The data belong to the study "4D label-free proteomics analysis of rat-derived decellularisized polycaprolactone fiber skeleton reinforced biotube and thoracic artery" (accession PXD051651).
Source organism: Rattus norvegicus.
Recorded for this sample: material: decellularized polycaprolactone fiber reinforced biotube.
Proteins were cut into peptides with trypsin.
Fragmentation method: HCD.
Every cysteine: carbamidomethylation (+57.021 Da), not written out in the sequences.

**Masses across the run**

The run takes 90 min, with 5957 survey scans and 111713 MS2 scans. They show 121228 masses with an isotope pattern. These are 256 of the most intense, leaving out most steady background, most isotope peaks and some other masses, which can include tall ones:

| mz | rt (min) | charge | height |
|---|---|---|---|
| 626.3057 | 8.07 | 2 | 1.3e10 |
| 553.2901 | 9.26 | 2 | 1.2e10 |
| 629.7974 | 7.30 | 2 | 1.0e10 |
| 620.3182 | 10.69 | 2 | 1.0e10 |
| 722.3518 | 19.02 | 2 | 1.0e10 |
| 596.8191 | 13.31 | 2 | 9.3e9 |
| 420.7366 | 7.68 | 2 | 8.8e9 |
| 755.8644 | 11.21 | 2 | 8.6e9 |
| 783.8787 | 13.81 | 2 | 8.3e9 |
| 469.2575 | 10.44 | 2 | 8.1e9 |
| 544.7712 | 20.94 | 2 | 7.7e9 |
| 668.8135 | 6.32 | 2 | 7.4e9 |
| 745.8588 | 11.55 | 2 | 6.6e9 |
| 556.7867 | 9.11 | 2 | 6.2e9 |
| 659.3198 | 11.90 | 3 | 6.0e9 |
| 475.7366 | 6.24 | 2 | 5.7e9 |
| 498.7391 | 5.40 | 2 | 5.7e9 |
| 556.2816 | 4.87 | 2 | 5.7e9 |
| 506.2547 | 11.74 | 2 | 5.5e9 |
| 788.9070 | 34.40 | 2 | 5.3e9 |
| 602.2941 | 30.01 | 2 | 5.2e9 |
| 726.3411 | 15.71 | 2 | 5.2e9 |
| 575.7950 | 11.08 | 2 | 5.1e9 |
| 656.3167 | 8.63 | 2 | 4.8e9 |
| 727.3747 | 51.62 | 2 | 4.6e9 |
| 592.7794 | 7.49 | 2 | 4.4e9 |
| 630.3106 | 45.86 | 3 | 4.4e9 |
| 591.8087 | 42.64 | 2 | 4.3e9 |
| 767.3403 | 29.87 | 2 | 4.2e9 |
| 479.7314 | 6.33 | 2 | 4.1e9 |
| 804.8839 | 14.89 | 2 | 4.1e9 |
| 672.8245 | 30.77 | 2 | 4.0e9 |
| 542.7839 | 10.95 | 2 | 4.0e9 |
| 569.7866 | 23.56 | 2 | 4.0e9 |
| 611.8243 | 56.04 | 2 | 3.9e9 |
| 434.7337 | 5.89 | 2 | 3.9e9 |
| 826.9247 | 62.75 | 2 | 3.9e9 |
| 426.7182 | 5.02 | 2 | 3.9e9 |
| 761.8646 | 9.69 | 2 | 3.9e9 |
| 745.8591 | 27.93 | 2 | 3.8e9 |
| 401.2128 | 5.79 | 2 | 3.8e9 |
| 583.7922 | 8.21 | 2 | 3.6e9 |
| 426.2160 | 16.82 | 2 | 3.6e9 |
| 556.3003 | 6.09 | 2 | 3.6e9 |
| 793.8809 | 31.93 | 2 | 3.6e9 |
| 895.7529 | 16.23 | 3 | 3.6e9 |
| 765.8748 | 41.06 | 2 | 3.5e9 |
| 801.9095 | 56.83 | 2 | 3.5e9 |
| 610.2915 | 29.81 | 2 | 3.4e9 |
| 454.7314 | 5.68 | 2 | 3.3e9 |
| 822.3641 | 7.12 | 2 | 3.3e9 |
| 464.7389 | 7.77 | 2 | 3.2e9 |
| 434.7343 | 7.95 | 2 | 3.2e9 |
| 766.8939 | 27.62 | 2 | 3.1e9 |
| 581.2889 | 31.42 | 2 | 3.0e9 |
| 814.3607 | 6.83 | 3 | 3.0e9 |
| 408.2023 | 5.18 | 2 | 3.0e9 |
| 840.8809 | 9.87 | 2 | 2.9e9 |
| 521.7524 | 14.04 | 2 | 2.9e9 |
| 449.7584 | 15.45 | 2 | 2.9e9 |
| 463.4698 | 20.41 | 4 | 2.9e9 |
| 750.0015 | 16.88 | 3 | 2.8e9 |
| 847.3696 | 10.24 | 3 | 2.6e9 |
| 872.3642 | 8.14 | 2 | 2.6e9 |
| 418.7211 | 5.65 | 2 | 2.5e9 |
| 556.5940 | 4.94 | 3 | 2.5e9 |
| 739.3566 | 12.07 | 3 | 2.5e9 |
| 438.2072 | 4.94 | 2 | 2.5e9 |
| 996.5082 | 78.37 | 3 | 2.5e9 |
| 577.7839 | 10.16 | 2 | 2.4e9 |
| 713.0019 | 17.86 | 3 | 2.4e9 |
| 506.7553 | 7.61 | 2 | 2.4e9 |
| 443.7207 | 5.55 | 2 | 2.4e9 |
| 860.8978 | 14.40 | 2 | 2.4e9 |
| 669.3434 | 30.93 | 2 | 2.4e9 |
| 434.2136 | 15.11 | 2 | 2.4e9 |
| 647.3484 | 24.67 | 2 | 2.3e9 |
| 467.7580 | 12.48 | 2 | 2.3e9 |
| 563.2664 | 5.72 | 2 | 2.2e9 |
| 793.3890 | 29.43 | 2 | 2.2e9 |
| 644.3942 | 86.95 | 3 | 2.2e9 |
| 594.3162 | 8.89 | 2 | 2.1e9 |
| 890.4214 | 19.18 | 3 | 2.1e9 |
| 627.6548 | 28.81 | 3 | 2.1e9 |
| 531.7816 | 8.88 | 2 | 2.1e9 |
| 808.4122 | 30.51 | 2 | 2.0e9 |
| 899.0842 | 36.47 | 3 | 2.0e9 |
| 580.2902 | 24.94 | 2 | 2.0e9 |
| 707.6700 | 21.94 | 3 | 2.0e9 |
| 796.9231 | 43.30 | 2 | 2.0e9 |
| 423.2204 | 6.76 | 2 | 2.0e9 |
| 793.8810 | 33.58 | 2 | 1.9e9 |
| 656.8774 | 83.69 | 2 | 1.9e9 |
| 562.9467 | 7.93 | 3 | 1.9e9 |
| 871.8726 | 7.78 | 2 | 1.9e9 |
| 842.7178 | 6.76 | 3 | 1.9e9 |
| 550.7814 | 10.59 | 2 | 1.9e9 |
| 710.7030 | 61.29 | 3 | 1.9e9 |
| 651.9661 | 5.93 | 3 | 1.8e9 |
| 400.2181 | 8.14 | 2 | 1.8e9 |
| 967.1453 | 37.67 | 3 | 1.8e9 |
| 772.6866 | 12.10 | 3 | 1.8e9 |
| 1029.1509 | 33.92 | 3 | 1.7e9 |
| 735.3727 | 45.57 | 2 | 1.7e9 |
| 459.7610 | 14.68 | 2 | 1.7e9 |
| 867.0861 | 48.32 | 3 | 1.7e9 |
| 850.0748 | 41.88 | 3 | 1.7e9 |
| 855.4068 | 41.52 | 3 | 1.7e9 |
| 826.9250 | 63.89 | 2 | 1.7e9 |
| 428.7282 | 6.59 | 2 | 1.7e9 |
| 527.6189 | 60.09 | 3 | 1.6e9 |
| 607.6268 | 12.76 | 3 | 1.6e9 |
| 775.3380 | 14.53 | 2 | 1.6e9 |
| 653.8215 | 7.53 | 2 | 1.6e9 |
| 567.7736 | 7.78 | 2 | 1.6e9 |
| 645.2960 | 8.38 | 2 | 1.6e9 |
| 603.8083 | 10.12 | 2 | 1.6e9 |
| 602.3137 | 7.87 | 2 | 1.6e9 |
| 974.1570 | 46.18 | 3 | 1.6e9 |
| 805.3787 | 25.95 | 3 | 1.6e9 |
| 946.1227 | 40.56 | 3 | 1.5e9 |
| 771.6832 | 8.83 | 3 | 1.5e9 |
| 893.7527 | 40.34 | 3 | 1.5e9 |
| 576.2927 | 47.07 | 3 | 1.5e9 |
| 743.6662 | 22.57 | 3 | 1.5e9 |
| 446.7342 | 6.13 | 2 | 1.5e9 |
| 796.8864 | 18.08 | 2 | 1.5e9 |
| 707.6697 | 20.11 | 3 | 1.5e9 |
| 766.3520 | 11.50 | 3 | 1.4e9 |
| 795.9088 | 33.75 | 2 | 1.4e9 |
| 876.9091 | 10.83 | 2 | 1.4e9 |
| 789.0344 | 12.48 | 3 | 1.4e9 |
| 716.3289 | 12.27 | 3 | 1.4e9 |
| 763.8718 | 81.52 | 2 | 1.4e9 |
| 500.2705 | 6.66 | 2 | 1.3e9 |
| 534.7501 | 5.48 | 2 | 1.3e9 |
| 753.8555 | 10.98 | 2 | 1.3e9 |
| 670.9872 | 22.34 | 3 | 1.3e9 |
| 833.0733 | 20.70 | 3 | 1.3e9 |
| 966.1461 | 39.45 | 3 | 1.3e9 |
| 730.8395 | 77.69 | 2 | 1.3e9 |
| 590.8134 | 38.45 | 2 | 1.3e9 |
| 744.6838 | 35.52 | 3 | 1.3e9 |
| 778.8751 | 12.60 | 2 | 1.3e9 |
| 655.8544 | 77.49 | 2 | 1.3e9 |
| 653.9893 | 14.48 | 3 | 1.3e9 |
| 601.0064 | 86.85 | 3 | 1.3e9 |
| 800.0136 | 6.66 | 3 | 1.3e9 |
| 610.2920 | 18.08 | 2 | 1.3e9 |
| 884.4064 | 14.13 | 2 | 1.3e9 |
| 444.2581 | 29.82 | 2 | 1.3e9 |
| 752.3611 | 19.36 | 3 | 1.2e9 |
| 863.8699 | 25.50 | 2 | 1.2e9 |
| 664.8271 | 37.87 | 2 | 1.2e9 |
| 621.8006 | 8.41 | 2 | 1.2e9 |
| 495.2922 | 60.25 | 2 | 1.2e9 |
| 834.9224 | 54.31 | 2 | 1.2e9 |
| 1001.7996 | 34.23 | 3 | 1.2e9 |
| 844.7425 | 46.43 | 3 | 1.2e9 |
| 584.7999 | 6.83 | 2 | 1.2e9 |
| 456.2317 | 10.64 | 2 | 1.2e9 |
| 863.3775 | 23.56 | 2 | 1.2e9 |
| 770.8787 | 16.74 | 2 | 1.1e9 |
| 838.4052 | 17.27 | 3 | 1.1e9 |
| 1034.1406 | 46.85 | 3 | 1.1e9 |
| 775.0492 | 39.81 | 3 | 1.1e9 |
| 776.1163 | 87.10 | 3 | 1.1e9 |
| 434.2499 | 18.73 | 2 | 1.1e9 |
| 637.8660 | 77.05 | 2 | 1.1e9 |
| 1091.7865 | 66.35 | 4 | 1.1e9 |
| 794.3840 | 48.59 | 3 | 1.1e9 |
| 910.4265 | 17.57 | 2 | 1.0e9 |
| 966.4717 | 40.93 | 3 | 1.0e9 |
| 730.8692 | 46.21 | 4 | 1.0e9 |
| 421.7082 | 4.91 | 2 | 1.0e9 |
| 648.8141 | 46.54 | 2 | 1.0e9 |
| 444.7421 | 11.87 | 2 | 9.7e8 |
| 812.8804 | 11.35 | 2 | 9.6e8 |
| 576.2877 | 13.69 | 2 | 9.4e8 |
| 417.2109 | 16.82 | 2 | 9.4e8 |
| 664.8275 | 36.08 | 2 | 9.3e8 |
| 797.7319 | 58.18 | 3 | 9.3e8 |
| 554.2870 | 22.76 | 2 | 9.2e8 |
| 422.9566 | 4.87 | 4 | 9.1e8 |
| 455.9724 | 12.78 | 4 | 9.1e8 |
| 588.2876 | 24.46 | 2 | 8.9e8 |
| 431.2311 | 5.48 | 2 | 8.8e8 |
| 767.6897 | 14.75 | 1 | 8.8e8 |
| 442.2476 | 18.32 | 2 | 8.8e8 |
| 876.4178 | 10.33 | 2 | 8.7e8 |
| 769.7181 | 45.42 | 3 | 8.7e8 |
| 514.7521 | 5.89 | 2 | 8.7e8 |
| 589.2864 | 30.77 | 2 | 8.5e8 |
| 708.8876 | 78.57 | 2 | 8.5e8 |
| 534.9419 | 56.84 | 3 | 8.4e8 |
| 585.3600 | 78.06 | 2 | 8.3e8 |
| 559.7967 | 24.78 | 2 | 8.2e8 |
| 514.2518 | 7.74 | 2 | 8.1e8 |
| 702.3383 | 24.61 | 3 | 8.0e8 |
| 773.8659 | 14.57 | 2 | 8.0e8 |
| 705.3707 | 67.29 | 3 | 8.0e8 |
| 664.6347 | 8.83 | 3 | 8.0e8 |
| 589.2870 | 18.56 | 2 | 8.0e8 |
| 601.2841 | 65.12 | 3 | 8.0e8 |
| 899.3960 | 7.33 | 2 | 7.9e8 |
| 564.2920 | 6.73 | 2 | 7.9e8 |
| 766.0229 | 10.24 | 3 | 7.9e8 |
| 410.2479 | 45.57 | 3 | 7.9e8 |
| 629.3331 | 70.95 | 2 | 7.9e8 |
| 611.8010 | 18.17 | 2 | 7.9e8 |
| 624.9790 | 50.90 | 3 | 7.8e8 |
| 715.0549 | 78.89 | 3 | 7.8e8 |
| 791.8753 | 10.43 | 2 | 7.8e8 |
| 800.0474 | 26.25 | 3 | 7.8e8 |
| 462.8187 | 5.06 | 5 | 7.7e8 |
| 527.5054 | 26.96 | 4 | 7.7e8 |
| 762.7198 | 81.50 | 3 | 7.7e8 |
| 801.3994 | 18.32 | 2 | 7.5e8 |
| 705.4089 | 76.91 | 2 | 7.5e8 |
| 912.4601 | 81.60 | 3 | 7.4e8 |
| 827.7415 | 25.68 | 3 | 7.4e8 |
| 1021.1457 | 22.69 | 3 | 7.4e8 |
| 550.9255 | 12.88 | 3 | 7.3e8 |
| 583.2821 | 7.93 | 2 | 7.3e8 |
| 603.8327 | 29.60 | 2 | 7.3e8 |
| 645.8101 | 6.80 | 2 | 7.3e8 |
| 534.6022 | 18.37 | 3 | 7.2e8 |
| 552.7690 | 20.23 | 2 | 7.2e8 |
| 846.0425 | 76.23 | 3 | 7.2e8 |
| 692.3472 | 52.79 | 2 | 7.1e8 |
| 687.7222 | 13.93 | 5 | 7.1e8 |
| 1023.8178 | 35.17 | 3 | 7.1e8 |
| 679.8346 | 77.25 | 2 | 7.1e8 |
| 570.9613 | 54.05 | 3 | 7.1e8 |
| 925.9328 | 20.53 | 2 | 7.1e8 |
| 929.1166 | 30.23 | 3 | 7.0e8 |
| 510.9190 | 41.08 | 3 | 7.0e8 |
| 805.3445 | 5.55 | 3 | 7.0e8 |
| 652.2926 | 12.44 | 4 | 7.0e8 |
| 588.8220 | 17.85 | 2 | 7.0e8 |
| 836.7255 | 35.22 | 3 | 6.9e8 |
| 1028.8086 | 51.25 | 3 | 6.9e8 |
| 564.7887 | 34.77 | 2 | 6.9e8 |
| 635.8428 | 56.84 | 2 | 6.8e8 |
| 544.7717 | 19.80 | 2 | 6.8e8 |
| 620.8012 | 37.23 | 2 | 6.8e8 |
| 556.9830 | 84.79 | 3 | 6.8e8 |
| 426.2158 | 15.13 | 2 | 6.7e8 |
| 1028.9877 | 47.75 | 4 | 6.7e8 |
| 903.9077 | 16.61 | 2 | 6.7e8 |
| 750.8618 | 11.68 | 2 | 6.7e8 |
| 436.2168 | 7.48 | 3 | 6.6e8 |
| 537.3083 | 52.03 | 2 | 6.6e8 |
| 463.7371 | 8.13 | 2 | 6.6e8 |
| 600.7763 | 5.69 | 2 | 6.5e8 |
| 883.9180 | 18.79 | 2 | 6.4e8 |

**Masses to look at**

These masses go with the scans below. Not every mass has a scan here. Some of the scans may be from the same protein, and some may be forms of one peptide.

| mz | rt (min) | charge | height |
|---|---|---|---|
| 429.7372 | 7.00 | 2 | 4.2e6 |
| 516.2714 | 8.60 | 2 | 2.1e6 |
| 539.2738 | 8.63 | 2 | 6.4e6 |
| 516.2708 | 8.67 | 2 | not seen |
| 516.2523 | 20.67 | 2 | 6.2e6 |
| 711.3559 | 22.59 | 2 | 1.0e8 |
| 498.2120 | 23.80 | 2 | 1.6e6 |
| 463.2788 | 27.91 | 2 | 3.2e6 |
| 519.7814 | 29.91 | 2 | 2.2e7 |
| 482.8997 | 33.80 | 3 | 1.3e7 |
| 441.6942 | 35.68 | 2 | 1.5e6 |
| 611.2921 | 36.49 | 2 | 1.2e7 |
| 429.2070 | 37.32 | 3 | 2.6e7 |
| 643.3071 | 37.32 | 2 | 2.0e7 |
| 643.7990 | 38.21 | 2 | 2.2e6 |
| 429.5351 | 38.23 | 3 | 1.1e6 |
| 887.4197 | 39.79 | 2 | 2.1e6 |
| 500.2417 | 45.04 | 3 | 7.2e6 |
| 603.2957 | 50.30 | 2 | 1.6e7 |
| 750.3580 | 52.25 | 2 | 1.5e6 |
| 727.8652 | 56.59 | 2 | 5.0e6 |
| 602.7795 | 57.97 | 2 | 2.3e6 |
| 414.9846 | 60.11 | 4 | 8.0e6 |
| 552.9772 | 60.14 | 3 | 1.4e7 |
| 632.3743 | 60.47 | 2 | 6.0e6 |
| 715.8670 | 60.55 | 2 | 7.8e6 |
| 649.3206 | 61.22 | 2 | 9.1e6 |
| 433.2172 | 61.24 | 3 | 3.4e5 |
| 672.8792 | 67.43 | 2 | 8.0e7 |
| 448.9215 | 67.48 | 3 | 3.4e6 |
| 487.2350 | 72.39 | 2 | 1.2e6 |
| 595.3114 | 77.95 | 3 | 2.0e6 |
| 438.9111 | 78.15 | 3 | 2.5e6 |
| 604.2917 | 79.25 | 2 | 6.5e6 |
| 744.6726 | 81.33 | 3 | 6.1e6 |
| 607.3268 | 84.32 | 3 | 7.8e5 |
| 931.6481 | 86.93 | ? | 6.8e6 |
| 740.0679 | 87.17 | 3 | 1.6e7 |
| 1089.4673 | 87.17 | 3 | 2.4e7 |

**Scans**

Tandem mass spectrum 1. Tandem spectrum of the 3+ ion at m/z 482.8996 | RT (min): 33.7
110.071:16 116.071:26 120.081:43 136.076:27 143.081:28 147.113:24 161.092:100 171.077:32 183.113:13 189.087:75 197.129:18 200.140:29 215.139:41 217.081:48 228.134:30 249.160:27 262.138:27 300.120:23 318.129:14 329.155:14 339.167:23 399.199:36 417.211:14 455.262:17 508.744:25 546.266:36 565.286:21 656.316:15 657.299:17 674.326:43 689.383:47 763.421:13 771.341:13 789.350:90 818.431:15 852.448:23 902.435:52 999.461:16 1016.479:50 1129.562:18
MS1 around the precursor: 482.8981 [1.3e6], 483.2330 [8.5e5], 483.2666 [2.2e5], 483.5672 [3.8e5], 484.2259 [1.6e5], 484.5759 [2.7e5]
Fragment ions:
147.113	y1
262.138	y2
399.199	y3
546.266	y4
674.326	y5
789.350	y6
902.435	y7
1016.479	y8
508.744	y8++
1129.562	y9
565.286	y9++
189.087	b2
318.129	b3
656.316	y5-H2O
657.299	y5-NH3
329.155	y5-NH3++
771.341	y6-H2O
999.461	y8-NH3
171.077	b2-H2O
300.120	b3-H2O
161.092	a2
200.140	int LN-CO
217.081	int SE
228.134	int LN
110.071	immonium H
120.081	immonium F
Best hit: TSELNLDQFHDK
How sure: very strong

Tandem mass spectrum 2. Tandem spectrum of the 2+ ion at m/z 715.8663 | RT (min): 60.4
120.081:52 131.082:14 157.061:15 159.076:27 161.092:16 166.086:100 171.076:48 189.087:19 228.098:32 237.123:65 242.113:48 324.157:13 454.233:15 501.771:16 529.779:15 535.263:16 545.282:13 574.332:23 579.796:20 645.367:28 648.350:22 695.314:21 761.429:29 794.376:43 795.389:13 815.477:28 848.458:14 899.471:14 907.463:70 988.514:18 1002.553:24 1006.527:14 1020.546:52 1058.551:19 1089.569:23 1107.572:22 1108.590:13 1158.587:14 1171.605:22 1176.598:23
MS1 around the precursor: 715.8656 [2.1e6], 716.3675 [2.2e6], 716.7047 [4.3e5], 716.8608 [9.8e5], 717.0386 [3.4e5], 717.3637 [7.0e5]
Fragment ions:
166.086	y1
237.123	y2
324.157	y3
1171.605	y11
189.087	b2
695.314	b7
794.376	b8
907.463	b9
454.233	b9++
1020.546	b10
1107.572	b11
171.076	b2-H2O
242.113	b3-H2O
501.771	b10-H2O++
1089.569	b11-H2O
545.282	b11-H2O++
1176.598	b12-H2O
161.092	a2
131.082	int SA-CO
159.076	int SA
535.263	int PNSHV
648.350	int PNSHVL
120.081	immonium F
Best hit: TSAPNSHVLLSSAF
How sure: very strong

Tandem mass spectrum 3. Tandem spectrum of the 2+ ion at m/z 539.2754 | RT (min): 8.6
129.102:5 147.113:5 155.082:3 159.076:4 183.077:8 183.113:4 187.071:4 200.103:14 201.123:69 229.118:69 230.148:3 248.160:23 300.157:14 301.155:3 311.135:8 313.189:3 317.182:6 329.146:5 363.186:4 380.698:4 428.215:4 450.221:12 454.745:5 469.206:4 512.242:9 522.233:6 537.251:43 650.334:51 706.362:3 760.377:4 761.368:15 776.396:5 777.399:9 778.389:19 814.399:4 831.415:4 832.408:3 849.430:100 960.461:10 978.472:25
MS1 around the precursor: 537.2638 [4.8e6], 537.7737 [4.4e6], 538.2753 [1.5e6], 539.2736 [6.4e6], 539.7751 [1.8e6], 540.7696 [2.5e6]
Fragment ions:
147.113	y1
248.160	y2
363.186	y3
450.221	y4
537.251	y5
650.334	y6
778.389	y7
849.430	y8
978.472	y9
229.118	b2
300.157	b3
428.215	b4
129.102	y1-H2O
230.148	y2-H2O
760.377	y7-H2O
761.368	y7-NH3
380.698	y7-H2O++
831.415	y8-H2O
832.408	y8-NH3
960.461	y9-H2O
201.123	a2
200.103	int AQ
311.135	int EAQ-H2O
313.189	int AQL
329.146	int EAQ
Best hit: VEAQLSSDTK
How sure: very strong

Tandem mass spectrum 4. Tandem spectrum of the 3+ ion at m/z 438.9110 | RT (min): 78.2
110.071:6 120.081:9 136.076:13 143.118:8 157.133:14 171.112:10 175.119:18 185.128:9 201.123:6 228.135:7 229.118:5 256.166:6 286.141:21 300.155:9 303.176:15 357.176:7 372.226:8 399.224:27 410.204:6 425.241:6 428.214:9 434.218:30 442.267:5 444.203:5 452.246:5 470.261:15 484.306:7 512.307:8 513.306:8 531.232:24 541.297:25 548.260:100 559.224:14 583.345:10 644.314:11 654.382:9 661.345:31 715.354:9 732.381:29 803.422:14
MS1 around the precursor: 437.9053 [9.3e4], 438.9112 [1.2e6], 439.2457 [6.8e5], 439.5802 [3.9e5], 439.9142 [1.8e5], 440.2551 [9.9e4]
Fragment ions:
175.119	y1
303.176	y2
434.218	y3
548.260	y4
661.345	y5
732.381	y6
803.422	y7
171.112	b2
399.224	b4
512.307	b5
583.345	b6
654.382	b7
531.232	y4-NH3
644.314	y5-NH3
715.354	y6-NH3
143.118	a2
157.133	int LA-CO
185.128	int LA
201.123	int LD-CO
228.135	int LN
229.118	int LD
256.166	int LAA
286.141	int GLD
300.155	int DLA
Best hit: IGLDLAALNMQR
How sure: very strong

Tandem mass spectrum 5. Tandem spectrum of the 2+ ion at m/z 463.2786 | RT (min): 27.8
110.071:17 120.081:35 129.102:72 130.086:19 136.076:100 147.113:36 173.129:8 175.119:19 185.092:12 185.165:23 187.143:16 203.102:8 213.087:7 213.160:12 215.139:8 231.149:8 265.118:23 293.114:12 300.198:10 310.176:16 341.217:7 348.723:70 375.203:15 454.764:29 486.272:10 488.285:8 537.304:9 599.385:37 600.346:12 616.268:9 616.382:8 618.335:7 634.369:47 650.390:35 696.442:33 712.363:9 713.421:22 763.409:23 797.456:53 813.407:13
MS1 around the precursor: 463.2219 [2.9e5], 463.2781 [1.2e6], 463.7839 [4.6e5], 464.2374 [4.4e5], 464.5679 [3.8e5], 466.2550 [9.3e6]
Fragment ions:
147.113	y1
310.176	y2
537.304	y4
650.390	y5
797.456	y6
616.382	b5
129.102	y1-H2O
130.086	y1-NH3
486.272	b4-NH3
454.764	p-NH3++
341.217	int LNL
375.203	int FLN
488.285	int FLNL
120.081	immonium F
136.076	immonium Y
Best hit: KFLNLYK
How sure: very strong

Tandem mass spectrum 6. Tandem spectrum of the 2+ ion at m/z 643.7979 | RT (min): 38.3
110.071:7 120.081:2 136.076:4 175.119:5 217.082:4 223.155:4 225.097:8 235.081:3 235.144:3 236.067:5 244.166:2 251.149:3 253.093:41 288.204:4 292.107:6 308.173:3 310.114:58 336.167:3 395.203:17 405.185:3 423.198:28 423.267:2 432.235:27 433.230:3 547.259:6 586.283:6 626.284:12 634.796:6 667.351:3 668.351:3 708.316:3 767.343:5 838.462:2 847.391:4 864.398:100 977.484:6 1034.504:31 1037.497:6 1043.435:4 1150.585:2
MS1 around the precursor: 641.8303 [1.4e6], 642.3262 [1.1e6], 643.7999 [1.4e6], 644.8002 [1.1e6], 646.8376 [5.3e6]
Fragment ions:
175.119	y1
432.235	y3
547.259	y4
767.343	y6
864.398	y7
977.484	y8
1034.504	y9
586.283	y10++
253.093	b2
310.114	b3
423.198	b4
235.081	b2-H2O
292.107	b3-H2O
405.185	b4-H2O
225.097	a2
395.203	a4
634.796	p-H2O++
308.173	int HGL
110.071	immonium H
136.076	immonium Y
Best hit: DHGLPGYN[+0.9840]AWR
How sure: very strong

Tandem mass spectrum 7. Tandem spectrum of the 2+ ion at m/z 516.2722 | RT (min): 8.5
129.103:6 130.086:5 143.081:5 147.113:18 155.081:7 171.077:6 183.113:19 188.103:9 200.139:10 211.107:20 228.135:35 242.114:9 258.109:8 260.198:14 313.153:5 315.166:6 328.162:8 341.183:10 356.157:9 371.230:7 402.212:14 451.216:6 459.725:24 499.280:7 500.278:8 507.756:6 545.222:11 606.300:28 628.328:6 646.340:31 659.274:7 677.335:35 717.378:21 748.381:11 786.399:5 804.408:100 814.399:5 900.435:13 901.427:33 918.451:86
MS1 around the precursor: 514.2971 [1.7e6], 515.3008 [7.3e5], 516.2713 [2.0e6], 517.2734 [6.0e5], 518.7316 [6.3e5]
Fragment ions:
147.113	y1
260.198	y2
646.340	y5
717.378	y6
804.408	y7
918.451	y8
459.725	y8++
228.135	b2
315.166	b3
129.103	y1-H2O
130.086	y1-NH3
371.230	y3-H2O
628.328	y5-H2O
786.399	y7-H2O
900.435	y8-H2O
901.427	y8-NH3
451.216	y8-NH3++
211.107	b2-NH3
200.139	a2
507.756	p-NH3++
258.109	int EQ
Best hit: INSAEQEIK
How sure: very strong

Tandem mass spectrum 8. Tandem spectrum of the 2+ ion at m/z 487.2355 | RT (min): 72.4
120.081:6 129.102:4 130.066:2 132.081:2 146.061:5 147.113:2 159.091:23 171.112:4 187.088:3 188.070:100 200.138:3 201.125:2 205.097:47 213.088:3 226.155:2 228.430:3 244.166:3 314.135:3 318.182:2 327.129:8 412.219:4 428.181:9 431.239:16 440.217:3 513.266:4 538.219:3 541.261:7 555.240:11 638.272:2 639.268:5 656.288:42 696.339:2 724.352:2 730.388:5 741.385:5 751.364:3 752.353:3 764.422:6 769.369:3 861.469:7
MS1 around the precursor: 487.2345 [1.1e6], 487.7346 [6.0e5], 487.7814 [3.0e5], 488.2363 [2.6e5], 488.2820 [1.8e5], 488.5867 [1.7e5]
Fragment ions:
205.097	y1
318.182	y2
314.135	b3
428.181	b4
541.261	b5
656.288	b6
769.369	b7
187.088	y1-H2O
638.272	b6-H2O
639.268	b6-NH3
751.364	b7-H2O
752.353	b7-NH3
171.112	a2
513.266	a5
213.088	int PD
327.129	int PDN
440.217	int PDNI
555.240	int PDNID
159.091	immonium W
Best hit: TPDNIDIW
How sure: very strong

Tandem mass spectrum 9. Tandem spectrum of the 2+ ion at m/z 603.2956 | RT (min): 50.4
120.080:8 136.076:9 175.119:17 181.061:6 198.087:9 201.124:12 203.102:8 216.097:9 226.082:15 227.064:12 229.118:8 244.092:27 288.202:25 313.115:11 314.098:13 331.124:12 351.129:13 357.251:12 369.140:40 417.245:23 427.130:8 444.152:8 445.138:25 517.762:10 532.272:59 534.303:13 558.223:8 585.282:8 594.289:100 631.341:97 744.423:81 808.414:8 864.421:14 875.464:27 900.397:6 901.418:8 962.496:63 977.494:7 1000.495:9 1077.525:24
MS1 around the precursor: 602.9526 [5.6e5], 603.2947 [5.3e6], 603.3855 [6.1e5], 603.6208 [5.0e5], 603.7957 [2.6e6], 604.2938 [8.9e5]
Fragment ions:
175.119	y1
288.202	y2
417.245	y3
532.272	y4
631.341	y5
744.423	y6
875.464	y7
962.496	y8
1077.525	y9
244.092	b2
331.124	b3
226.082	b2-H2O
227.064	b2-NH3
313.115	b3-H2O
314.098	b3-NH3
444.152	b4-H2O
445.138	b4-NH3
558.223	b5-NH3
216.097	a2
594.289	p-H2O++
Best hit: QDSMLVDELR
How sure: very strong

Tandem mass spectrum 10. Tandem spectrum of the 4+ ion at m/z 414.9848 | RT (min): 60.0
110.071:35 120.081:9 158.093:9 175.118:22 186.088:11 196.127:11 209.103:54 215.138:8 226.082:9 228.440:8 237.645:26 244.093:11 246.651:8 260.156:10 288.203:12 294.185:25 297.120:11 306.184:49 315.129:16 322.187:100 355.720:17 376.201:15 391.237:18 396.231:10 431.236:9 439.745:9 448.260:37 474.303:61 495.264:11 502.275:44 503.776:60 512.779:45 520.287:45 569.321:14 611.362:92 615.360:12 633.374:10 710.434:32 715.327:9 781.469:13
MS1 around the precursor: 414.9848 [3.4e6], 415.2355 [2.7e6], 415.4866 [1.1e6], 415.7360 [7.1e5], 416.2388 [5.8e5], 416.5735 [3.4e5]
Fragment ions:
175.118	y1
288.203	y2
474.303	y4
611.362	y5
306.184	y5++
710.434	y6
355.720	y6++
781.469	y7
391.237	y7++
448.260	y8++
512.779	y9++
569.321	y10++
209.103	b2
322.187	b3
520.287	b5
633.374	b6
158.093	y1-NH3
439.745	y8-NH3++
503.776	y9-H2O++
502.275	b5-H2O
615.360	b6-H2O
186.088	int NA
215.138	int TI
226.082	int EN-H2O
244.093	int EN
297.120	int ENA-H2O
315.129	int ENA
110.071	immonium H
Best hit: AHLPTIENAVHSVLR
How sure: very strong

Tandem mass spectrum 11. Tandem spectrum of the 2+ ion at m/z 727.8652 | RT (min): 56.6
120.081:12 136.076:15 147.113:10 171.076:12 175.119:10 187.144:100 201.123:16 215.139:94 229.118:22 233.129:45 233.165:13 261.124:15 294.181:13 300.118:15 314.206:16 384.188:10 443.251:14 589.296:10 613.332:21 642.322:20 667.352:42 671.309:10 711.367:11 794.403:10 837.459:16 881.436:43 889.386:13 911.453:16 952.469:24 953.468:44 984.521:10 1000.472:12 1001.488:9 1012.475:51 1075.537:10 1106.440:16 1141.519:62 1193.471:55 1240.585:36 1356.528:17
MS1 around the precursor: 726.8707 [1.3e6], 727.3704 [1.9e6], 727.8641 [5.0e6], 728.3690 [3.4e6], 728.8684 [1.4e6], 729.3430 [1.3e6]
Fragment ions:
147.113	y1
294.181	y2
794.403	y7
881.436	y8
1012.475	y9
1141.519	y10
1240.585	y11
215.139	b2
314.206	b3
443.251	b4
187.144	a2
201.123	int VE-CO
229.118	int VE
120.081	immonium F
Best hit: TLVEMSDNTAVFK
How sure: very strong

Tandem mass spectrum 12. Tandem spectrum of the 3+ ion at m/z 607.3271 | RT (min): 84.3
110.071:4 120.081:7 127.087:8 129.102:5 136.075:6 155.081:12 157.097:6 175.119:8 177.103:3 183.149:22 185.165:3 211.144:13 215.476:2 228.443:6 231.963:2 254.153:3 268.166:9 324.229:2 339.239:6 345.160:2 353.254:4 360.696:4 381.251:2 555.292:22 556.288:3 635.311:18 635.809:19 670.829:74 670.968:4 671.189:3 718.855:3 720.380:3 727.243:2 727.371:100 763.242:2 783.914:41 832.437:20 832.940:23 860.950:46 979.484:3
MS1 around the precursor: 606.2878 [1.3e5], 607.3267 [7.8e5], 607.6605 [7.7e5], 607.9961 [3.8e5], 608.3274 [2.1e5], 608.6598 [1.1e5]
Fragment ions:
175.119	y1
720.380	y5
360.696	y5++
555.292	y8++
635.311	y9++
670.829	y10++
727.371	y11++
783.914	y12++
832.437	y13++
860.950	y14++
157.097	b2
254.153	b3
979.484	y7-NH3
718.855	y11-NH3++
129.102	a2
127.087	int GP-CO
155.081	int GP
183.149	int PL-CO
211.144	int PL
268.166	int GPL
324.229	int PLL
345.160	int LAC
381.251	int GPLL
120.081	immonium F
635.809	y9++ 13C
832.940	y13++ 13C
Best hit: VGPLLACLFENQFRR
How sure: very strong

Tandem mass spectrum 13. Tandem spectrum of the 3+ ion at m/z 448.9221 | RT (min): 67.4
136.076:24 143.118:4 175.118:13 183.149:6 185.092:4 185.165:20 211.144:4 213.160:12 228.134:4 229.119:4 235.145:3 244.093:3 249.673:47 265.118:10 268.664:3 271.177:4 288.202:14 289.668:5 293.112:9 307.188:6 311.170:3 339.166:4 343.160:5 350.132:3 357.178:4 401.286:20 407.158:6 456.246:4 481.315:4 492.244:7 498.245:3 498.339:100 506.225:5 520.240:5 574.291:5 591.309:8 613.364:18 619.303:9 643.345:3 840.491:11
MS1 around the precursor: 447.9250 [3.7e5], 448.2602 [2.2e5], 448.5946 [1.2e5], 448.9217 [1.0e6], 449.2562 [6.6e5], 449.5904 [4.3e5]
Fragment ions:
175.118	y1
288.202	y2
401.286	y3
498.339	y4
249.673	y4++
613.364	y5
307.188	y5++
840.491	y8
213.160	b2
619.303	b6
271.177	y2-NH3
481.315	y4-NH3
185.165	a2
591.309	a6
183.149	int PI-CO
211.144	int PI
228.134	int GGI
229.119	int ID
244.093	int EGG
265.118	int YE-CO
293.112	int YE
343.160	int GGID
350.132	int YEG
357.178	int EGGI
407.158	int YEGG
136.076	immonium Y
Best hit: IVYEGGIDPILR
How sure: very strong

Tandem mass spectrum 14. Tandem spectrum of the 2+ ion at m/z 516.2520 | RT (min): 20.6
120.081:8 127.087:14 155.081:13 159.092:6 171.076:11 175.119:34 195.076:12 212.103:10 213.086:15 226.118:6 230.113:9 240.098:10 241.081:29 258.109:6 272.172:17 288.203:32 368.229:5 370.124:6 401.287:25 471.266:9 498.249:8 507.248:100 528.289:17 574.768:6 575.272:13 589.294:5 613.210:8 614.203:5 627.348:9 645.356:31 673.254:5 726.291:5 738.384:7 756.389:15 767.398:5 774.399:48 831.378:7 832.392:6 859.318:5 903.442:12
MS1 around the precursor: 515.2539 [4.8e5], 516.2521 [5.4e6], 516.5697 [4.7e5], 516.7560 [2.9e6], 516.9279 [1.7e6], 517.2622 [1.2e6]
Fragment ions:
175.119	y1
288.203	y2
401.287	y3
645.356	y5
774.399	y6
903.442	y7
258.109	b2
627.348	y5-H2O
756.389	y6-H2O
240.098	b2-H2O
241.081	b2-NH3
370.124	b3-NH3
613.210	b5-H2O
726.291	b6-H2O
230.113	a2
507.248	p-H2O++
Best hit: QEEEDLLR
How sure: very strong

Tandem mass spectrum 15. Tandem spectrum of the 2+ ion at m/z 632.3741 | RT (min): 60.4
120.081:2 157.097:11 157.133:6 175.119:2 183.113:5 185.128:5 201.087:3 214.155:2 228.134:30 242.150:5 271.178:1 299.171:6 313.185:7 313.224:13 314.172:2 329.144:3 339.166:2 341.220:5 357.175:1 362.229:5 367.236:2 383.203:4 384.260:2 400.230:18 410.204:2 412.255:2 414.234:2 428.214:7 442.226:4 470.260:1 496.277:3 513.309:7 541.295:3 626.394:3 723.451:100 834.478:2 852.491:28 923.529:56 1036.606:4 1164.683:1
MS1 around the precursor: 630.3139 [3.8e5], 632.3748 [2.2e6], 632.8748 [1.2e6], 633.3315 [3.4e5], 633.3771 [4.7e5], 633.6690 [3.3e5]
Fragment ions:
175.119	y1
400.230	y4
513.309	y5
626.394	y6
723.451	y7
362.229	y7++
852.491	y8
923.529	y9
1036.606	y10
1164.683	y12
157.097	b2
228.134	b3
341.220	b4
412.255	b5
541.295	b6
383.203	y4-NH3
834.478	y8-H2O
313.224	a4
384.260	a5
157.133	int AI-CO
185.128	int AI
201.087	int AE
242.150	int GAI
313.185	int GAIA
314.172	int IAE
Best hit: VGAIAEPLLPGAR
How sure: very strong

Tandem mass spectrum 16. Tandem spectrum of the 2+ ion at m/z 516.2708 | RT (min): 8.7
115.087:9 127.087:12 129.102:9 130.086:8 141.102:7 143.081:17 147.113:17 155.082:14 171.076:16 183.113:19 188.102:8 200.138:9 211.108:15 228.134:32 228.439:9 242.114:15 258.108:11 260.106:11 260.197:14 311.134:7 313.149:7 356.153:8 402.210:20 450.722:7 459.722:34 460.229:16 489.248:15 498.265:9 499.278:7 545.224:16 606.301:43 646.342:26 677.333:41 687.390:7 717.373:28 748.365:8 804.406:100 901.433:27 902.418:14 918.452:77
Same precursor as scan 7 and at about the same time. The peaks in common include that scan's b2, y1, y2, y5, y6, y7, y8 and y8++.
Fragment ions:
147.113	y1
260.197	y2
646.342	y5
717.373	y6
804.406	y7
918.452	y8
459.722	y8++
228.134	b2
129.102	y1-H2O
130.086	y1-NH3
499.278	y4-H2O
901.433	y8-NH3
450.722	y8-H2O++
211.108	b2-NH3
200.138	a2
258.108	int EQ
Best hit: INSAEQEIK
How sure: very strong

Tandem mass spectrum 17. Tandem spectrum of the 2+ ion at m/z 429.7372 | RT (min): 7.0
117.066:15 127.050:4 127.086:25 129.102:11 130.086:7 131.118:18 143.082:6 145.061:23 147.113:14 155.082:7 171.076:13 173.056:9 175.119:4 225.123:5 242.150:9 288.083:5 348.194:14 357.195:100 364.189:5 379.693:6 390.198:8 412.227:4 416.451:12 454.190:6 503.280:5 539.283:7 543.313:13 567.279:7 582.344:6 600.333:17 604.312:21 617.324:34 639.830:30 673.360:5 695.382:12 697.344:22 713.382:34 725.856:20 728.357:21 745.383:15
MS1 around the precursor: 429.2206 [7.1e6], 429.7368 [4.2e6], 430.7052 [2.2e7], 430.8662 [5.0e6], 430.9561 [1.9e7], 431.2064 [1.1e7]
Fragment ions:
147.113	y1
390.198	y3
503.280	y4
617.324	y5
745.383	y6
242.150	b2
129.102	y1-H2O
130.086	y1-NH3
728.357	y6-NH3
364.189	y6-H2O++
225.123	b2-NH3
Best hit: LQNLNEK
How sure: very strong

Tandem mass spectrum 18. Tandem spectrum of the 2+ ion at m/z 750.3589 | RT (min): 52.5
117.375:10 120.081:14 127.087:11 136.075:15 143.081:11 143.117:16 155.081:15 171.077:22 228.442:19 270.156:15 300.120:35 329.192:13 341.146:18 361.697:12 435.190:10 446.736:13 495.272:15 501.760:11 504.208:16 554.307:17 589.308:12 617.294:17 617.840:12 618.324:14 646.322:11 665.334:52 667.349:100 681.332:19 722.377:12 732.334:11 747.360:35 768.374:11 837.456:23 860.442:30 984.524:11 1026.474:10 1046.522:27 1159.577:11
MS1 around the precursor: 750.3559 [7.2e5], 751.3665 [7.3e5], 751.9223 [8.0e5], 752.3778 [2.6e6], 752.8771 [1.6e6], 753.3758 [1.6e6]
Fragment ions: nothing assigned
Best hit: unknown

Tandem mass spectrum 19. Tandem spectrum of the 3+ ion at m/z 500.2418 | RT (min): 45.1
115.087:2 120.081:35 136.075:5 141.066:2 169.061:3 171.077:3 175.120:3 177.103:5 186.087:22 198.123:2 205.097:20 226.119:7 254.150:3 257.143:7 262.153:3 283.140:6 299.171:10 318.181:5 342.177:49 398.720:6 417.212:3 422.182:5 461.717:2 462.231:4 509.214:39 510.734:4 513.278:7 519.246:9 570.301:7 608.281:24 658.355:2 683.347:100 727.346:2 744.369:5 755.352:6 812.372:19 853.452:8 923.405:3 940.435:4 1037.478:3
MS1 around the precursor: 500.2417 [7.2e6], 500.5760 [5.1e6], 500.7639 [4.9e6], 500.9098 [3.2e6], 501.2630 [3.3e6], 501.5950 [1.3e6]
Fragment ions:
175.120	y1
262.153	y2
422.182	y3
509.214	y4
608.281	y5
755.352	y6
812.372	y7
940.435	y8
1037.478	y9
519.246	y9++
186.087	b2
299.171	b3
462.231	b4
744.369	b7
923.405	y8-NH3
461.717	y8-H2O++
510.734	y9-NH3++
169.061	b2-NH3
727.346	b7-NH3
177.103	int GF-CO
198.123	int PQ-CO
205.097	int GF
226.119	int PQ
283.140	int PQG
120.081	immonium F
136.075	immonium Y
Best hit: ANIYPQGFVSCSR
How sure: very strong

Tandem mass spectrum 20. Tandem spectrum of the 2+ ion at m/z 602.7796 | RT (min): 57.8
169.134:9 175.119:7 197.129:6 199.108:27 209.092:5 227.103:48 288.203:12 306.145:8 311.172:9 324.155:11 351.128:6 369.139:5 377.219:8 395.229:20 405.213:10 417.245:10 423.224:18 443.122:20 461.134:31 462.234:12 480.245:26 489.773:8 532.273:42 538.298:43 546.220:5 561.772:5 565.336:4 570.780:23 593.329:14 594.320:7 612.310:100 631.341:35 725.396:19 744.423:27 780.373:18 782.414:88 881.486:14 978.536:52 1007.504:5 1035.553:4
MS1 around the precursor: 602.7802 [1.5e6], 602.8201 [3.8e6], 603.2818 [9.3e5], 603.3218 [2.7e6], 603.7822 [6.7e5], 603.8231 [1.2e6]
Against scan 9, the neutral mass is about 1.03 Da lighter. Recurring here: that scan's y1, y2, y3, y4, y5 and y6.
Fragment ions:
175.119	y1
288.203	y2
417.245	y3
532.273	y4
631.341	y5
744.423	y6
461.134	b4
443.122	b4-H2O
570.780	p-CH4SO++
Best hit: [-17.0265]-QDSM[+15.9949]LVDELR
How sure: very strong

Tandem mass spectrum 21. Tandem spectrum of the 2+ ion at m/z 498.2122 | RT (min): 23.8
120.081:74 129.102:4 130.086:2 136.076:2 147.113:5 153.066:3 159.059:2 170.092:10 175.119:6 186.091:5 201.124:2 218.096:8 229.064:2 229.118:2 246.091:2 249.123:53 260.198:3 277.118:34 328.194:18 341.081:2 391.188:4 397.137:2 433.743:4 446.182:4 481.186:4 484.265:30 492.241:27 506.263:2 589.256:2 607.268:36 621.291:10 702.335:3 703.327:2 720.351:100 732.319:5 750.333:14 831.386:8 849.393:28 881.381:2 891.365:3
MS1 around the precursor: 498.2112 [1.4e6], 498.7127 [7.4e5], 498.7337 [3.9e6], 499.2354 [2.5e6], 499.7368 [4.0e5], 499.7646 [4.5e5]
Fragment ions:
147.113	y1
260.198	y2
506.263	y4
621.291	y5
750.333	y6
881.381	y7
246.091	b2
129.102	y1-H2O
130.086	y1-NH3
732.319	y6-H2O
229.064	b2-NH3
218.096	a2
Best hit: NMEDDMLK
How sure: strong

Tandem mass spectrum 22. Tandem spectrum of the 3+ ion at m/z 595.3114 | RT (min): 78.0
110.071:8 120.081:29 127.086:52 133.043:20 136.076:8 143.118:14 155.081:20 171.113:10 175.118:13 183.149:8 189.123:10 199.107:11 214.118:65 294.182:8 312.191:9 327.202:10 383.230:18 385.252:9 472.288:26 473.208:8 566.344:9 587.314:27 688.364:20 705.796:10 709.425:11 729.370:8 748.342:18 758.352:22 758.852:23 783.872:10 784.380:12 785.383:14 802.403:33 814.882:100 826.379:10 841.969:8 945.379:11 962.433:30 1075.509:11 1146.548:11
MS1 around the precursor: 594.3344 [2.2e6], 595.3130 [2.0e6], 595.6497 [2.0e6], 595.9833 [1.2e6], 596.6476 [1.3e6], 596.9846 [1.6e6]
Fragment ions:
175.118	y1
385.252	y3
472.288	y4
587.314	y5
688.364	y6
802.403	y7
962.433	y8
1075.509	y9
1146.548	y10
729.370	y13++
214.118	b2
327.202	b3
709.425	b7
785.383	y7-NH3
473.208	y8-NH3++
171.113	int PT-CO
199.107	int PT
294.182	int LPT-H2O
312.191	int LPT
383.230	int PTIA
133.043	immonium C(cam)
Best hit: VNLPTIALCNTDSPLR
How sure: strong

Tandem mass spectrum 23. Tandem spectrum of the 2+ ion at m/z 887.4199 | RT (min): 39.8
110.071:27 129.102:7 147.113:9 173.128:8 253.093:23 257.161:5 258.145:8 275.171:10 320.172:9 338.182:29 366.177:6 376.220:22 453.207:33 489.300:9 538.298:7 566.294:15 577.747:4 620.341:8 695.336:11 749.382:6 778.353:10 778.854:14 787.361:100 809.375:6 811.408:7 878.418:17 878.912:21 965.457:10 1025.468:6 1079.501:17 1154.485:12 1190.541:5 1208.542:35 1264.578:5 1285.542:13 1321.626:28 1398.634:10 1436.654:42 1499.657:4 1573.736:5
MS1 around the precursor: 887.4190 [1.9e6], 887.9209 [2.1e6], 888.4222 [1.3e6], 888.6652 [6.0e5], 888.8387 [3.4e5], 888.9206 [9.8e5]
Fragment ions:
147.113	y1
275.171	y2
376.220	y3
489.300	y4
620.341	y5
749.382	y6
878.418	y7
965.457	y8
1079.501	y9
1208.542	y10
1321.626	y11
1436.654	y12
1573.736	y13
787.361	y13++
338.182	b3
453.207	b4
566.294	b5
695.336	b6
809.375	b7
1025.468	b9
1154.485	b10
577.747	b10++
1285.542	b11
1398.634	b12
1499.657	b13
129.102	y1-H2O
257.161	y2-H2O
258.145	y2-NH3
1190.541	y10-H2O
778.353	y13-H2O++
778.854	y13-NH3++
320.172	b3-H2O
173.128	a2
538.298	a5
878.912	p-NH3++
253.093	int HD
366.177	int IHD
110.071	immonium H
Best hit: SIHDIENSEEMLTQK
How sure: very strong

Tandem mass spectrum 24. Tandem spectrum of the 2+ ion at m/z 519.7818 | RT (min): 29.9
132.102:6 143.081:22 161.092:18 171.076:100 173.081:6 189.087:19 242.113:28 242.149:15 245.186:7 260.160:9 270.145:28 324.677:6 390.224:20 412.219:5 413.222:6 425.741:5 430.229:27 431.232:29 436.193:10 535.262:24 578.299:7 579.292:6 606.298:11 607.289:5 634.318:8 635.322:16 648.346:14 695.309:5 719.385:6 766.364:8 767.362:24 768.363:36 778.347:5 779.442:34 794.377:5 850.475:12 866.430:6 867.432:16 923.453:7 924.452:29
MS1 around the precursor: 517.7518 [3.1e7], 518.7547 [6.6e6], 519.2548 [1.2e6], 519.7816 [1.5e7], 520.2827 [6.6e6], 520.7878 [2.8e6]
Relative to scan 2, this peptide measures about 392.17 Da lighter. Recurring here: scan 2's b2, b7 and b8. Moved by the same mass: scan 2's y11 to 779.442 (y7 here).
Fragment ions:
132.102	y1
245.186	y2
779.442	y7
390.224	y7++
850.475	y8
425.741	y8++
189.087	b2
695.309	b7
794.377	b8
171.076	b2-H2O
242.113	b3-H2O
161.092	a2
436.193	int PNSH
535.262	int PNSHV
648.346	int PNSHVL
Best hit: TSAPNSHVLL
How sure: very strong

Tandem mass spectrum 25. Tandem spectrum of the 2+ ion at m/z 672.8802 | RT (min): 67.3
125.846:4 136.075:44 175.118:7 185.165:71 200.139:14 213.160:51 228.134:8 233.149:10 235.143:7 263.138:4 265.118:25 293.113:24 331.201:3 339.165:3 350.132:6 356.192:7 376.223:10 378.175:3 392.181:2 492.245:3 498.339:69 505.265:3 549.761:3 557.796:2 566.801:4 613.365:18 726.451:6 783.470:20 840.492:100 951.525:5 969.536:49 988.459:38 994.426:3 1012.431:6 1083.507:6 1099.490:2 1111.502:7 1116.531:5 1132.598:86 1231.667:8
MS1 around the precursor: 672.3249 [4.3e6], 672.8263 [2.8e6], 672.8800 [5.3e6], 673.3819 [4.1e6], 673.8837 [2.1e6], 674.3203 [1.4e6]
Same neutral mass as scan 13, in a different charge state and at about the same time. The peaks in common include that scan's b2, y1, y4, y5 and y8.
Fragment ions:
175.118	y1
498.339	y4
613.365	y5
726.451	y6
783.470	y7
840.492	y8
969.536	y9
1132.598	y10
566.801	y10++
1231.667	y11
213.160	b2
376.223	b3
505.265	b4
951.525	y9-H2O
557.796	y10-H2O++
185.165	a2
228.134	int GGI
235.143	int VY-CO
263.138	int VY
265.118	int YE-CO
293.113	int YE
350.132	int YEG
392.181	int VYE
136.075	immonium Y
Best hit: IVYEGGIDPILR
How sure: very strong

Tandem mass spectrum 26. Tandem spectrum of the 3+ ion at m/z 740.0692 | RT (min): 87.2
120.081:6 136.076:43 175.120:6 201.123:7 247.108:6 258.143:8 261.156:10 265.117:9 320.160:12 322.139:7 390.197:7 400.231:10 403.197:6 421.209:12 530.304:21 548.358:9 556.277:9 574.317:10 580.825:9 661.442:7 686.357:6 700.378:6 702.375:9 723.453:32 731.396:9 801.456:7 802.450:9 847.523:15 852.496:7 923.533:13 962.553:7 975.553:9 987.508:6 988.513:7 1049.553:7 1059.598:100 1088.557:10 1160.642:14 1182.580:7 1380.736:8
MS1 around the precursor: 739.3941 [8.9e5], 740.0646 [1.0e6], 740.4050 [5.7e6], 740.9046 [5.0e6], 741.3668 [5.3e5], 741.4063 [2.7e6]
Relative to scan 15, the neutral mass is about 954.45 Da heavier. Recurring here: scan 15's y1, y4, y7, y8 and y9. Moved by the same mass: that scan's b3 to 1182.580 (b11 here).
Fragment ions:
175.120	y1
400.231	y4
723.453	y7
852.496	y8
923.533	y9
1182.580	b11
Best hit: TPDNIDIWVGAIAEPLLPGAR
How sure: strong

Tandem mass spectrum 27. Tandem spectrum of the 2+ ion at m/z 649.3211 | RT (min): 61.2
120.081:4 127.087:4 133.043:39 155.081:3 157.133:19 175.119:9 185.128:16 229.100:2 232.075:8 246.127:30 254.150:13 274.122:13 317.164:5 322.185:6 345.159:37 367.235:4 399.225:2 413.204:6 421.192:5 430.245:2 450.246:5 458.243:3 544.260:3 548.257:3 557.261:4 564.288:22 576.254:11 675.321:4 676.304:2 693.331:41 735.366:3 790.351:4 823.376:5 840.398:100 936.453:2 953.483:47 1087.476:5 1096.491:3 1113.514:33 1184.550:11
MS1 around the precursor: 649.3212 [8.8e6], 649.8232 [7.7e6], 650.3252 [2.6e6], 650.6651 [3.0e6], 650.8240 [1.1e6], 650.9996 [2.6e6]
Fragment ions:
175.119	y1
322.185	y2
450.246	y3
564.288	y4
693.331	y5
840.398	y6
953.483	y7
1113.514	y8
557.261	y8++
1184.550	y9
185.128	b2
345.159	b3
458.243	b4
675.321	y5-H2O
676.304	y5-NH3
823.376	y6-NH3
936.453	y7-NH3
1096.491	y8-NH3
548.257	y8-H2O++
157.133	a2
317.164	a3
430.245	a4
232.075	int AC
246.127	int CL-CO
274.122	int CL
421.192	int CLF
120.081	immonium F
133.043	immonium C(cam)
Best hit: LACLFENQFR
How sure: very strong

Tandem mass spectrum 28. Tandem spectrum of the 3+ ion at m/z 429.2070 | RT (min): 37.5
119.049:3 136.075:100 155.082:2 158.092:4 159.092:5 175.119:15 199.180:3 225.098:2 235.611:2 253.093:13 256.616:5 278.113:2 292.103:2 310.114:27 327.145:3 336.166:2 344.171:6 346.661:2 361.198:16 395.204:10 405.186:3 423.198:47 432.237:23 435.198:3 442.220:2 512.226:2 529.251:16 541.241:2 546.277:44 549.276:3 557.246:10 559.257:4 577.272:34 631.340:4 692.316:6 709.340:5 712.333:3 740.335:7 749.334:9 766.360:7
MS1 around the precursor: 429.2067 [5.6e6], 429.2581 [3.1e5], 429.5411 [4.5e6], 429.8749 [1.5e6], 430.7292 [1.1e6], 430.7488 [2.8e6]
Compared with scan 6, the neutral mass is about 0.98 Da lighter. Shared peaks include scan 6's b2, b3, b4, y1 and y3. Moved by the same mass: that scan's y4 to 546.277, y6 to 766.360.
Fragment ions:
175.119	y1
361.198	y2
432.237	y3
546.277	y4
709.340	y5
766.360	y6
253.093	b2
310.114	b3
423.198	b4
577.272	b6
740.335	b7
158.092	y1-NH3
344.171	y2-NH3
529.251	y4-NH3
692.316	y5-NH3
346.661	y5-NH3++
749.334	y6-NH3
292.103	b3-H2O
405.186	b4-H2O
559.257	b6-H2O
225.098	a2
395.204	a4
549.276	a6
155.082	int PG
278.113	int YN
136.075	immonium Y
159.092	immonium W
Best hit: DHGLPGYNAWR
How sure: very strong

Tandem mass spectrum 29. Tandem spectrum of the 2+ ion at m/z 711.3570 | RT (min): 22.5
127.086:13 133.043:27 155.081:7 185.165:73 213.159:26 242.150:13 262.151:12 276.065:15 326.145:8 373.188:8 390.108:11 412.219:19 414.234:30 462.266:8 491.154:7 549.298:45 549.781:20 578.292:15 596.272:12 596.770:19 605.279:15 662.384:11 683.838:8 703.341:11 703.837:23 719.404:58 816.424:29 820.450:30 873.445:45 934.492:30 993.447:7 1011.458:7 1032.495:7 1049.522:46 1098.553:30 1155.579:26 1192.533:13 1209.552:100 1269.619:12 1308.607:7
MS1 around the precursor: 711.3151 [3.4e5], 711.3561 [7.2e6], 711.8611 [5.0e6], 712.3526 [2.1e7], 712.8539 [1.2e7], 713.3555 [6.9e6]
Fragment ions:
262.151	y2
462.266	y4
549.298	y5
662.384	y6
719.404	y7
820.450	y8
934.492	y9
1049.522	y10
1209.552	y11
605.279	y11++
213.159	b2
373.188	b3
1032.495	y10-NH3
1192.533	y11-NH3
596.272	y11-H2O++
596.770	y11-NH3++
185.165	a2
276.065	int CD
390.108	int CDN
491.154	int CDNT
133.043	immonium C(cam)
Best hit: IVCDNTGISTVSR
How sure: very strong

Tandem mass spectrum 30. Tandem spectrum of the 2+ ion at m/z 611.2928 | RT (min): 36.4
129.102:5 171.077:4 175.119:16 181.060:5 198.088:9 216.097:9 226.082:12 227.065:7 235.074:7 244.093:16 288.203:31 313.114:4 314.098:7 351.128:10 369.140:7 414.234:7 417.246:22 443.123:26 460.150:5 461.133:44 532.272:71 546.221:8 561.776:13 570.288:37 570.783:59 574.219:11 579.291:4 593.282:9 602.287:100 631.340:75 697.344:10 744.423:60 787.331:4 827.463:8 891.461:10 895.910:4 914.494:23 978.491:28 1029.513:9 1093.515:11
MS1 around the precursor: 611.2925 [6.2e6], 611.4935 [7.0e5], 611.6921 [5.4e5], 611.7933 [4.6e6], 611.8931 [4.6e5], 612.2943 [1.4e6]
Relative to scan 9, this peptide measures about 15.99 Da heavier. The peaks in common include that scan's b2, y1, y2, y3, y4, y5 and y6. Shifted by that mass: that scan's y7 to 891.461, y8 to 978.491, y9 to 1093.515.
Fragment ions:
175.119	y1
288.203	y2
417.246	y3
532.272	y4
631.340	y5
744.423	y6
891.461	y7
978.491	y8
1093.515	y9
244.093	b2
827.463	y7-CH4SO
914.494	y8-CH4SO
1029.513	y9-CH4SO
226.082	b2-H2O
227.065	b2-NH3
313.114	b3-H2O
314.098	b3-NH3
460.150	b4-H2O
461.133	b4-NH3
574.219	b5-NH3
787.331	b7-H2O
216.097	a2
579.291	p-CH4SO++
602.287	p-H2O++
235.074	int SM[+15.9949]
Best hit: QDSM[+15.9949]LVDELR
How sure: very strong

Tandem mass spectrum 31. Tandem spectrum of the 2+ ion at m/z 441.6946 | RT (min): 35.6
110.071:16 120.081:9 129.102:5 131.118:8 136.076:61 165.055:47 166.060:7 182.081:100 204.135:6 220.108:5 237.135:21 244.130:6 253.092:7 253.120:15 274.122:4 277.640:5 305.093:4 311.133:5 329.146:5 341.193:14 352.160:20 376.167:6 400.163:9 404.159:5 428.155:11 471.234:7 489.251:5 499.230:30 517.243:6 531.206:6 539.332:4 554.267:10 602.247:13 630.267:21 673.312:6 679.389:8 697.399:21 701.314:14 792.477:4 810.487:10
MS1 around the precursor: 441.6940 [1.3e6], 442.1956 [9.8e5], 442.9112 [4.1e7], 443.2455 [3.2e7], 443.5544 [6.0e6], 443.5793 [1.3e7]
Fragment ions:
182.081	y1
253.120	y2
237.135	b2
352.160	b3
499.230	b4
630.267	b5
701.314	b6
471.234	a4
673.312	a6
253.092	int HD
400.163	int HDF
531.206	int HDFM
110.071	immonium H
120.081	immonium F
136.076	immonium Y
Best hit: VHDFMAY
How sure: very strong

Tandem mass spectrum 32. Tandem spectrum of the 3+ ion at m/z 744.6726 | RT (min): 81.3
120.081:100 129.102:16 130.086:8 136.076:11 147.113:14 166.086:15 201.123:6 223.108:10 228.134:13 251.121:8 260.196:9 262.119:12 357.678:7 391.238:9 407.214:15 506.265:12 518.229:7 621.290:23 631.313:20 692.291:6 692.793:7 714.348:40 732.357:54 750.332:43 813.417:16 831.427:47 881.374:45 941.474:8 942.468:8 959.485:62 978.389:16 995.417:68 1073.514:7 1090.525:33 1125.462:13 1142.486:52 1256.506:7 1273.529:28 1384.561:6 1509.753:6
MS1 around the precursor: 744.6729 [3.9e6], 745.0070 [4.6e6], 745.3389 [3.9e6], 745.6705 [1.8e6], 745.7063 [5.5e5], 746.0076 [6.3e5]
Compared with scan 21, the neutral mass is about 1236.59 Da heavier. Recurring here: scan 21's y1, y2, y4, y5, y6 and y7.
Fragment ions:
147.113	y1
260.196	y2
391.238	y3
506.265	y4
621.290	y5
750.332	y6
881.374	y7
995.417	y8
1142.486	y9
1273.529	y10
518.229	b4
631.313	b5
732.357	b6
831.427	b7
959.485	b8
1090.525	b9
129.102	y1-H2O
130.086	y1-NH3
978.389	y8-NH3
1125.462	y9-NH3
1256.506	y10-NH3
1384.561	y11-NH3
692.291	y11-H2O++
714.348	b6-H2O
357.678	b6-H2O++
813.417	b7-H2O
407.214	b7-H2O++
941.474	b8-H2O
942.468	b8-NH3
201.123	int TV
228.134	int VQ
262.119	int FN
120.081	immonium F
692.793	y11-H2O++ 13C
Best hit: KMEELTVQMFNMEDDMLK
How sure: very strong

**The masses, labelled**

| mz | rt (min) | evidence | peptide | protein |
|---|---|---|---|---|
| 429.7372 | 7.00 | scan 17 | LQNLNEK | Ikbip |
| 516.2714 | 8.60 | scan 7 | INSAEQEIK | Ikbip |
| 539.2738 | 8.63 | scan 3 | VEAQLSSDTK | Ikbip |
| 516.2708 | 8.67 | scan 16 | INSAEQEIK | Ikbip |
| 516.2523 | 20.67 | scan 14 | QEEEDLLR | Ikbip |
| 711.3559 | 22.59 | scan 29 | IVCDNTGISTVSR | Epx |
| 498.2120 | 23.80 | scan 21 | NMEDDMLK | Ikbip |
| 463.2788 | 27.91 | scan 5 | KFLNLYK | Epx |
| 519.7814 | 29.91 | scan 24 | TSAPNSHVLL | Epx |
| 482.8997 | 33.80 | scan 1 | TSELNLDQFHDK | Canx |
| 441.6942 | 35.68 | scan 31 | VHDFMAY | Ikbip |
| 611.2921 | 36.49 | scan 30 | QDSM[+15.9949]LVDELR | Epx |
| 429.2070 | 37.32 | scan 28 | DHGLPGYNAWR | Epx |
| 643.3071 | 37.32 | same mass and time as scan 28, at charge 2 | DHGLPGYNAWR | Epx |
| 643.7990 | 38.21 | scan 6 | DHGLPGYN[+0.9840]AWR | Epx |
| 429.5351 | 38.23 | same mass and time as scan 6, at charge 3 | DHGLPGYN[+0.9840]AWR | Epx |
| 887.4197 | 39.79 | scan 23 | SIHDIENSEEMLTQK | Ikbip |
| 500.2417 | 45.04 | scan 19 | ANIYPQGFVSCSR | Epx |
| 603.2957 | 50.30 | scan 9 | QDSMLVDELR | Epx |
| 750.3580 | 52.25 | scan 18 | no label | - |
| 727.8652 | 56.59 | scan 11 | TLVEMSDNTAVFK | Ikbip |
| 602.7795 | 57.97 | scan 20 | [-17.0265]-QDSM[+15.9949]LVDELR | Epx |
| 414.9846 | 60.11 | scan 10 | AHLPTIENAVHSVLR | Ikbip |
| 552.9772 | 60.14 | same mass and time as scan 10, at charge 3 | AHLPTIENAVHSVLR | Ikbip |
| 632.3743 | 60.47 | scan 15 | VGAIAEPLLPGAR | Epx |
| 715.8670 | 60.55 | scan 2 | TSAPNSHVLLSSAF | Epx |
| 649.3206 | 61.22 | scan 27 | LACLFENQFR | Epx |
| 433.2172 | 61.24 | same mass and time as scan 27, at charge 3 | LACLFENQFR | Epx |
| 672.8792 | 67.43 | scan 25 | IVYEGGIDPILR | Epx |
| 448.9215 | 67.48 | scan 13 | IVYEGGIDPILR | Epx |
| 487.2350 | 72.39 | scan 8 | TPDNIDIW | Epx |
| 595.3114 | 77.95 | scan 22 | VNLPTIALCNTDSPLR | Rpsa |
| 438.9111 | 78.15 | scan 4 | IGLDLAALNMQR | Epx |
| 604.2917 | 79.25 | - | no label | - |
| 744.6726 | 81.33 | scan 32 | KMEELTVQMFNMEDDMLK | Ikbip |
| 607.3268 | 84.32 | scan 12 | VGPLLACLFENQFRR | Epx |
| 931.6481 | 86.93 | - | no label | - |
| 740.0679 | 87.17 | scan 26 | TPDNIDIWVGAIAEPLLPGAR | Epx |
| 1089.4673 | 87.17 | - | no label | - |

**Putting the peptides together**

- Scans 2, 4, 5, 6, 8, 9, 12, 13, 15, 19, 20, 24, 25, 26, 27, 28, 29 and 30: 14 peptides of Eosinophil peroxidase (Epx, D3ZSY4). These scans cover residues 491-504, 510-521, 533-542, 552-563, 566-576, 602-644, 675-687 and 692-704 of its 716 residues.
- Scans 3, 7, 10, 11, 14, 16, 17, 21, 23, 31 and 32: 10 peptides of Inhibitor of nuclear factor kappa-B kinase-interacting protein (Ikbip, Q5EAJ6). These scans cover residues 127-148, 159-171, 185-193, 216-233, 268-282, 293-310 and 345-351 of its 373 residues.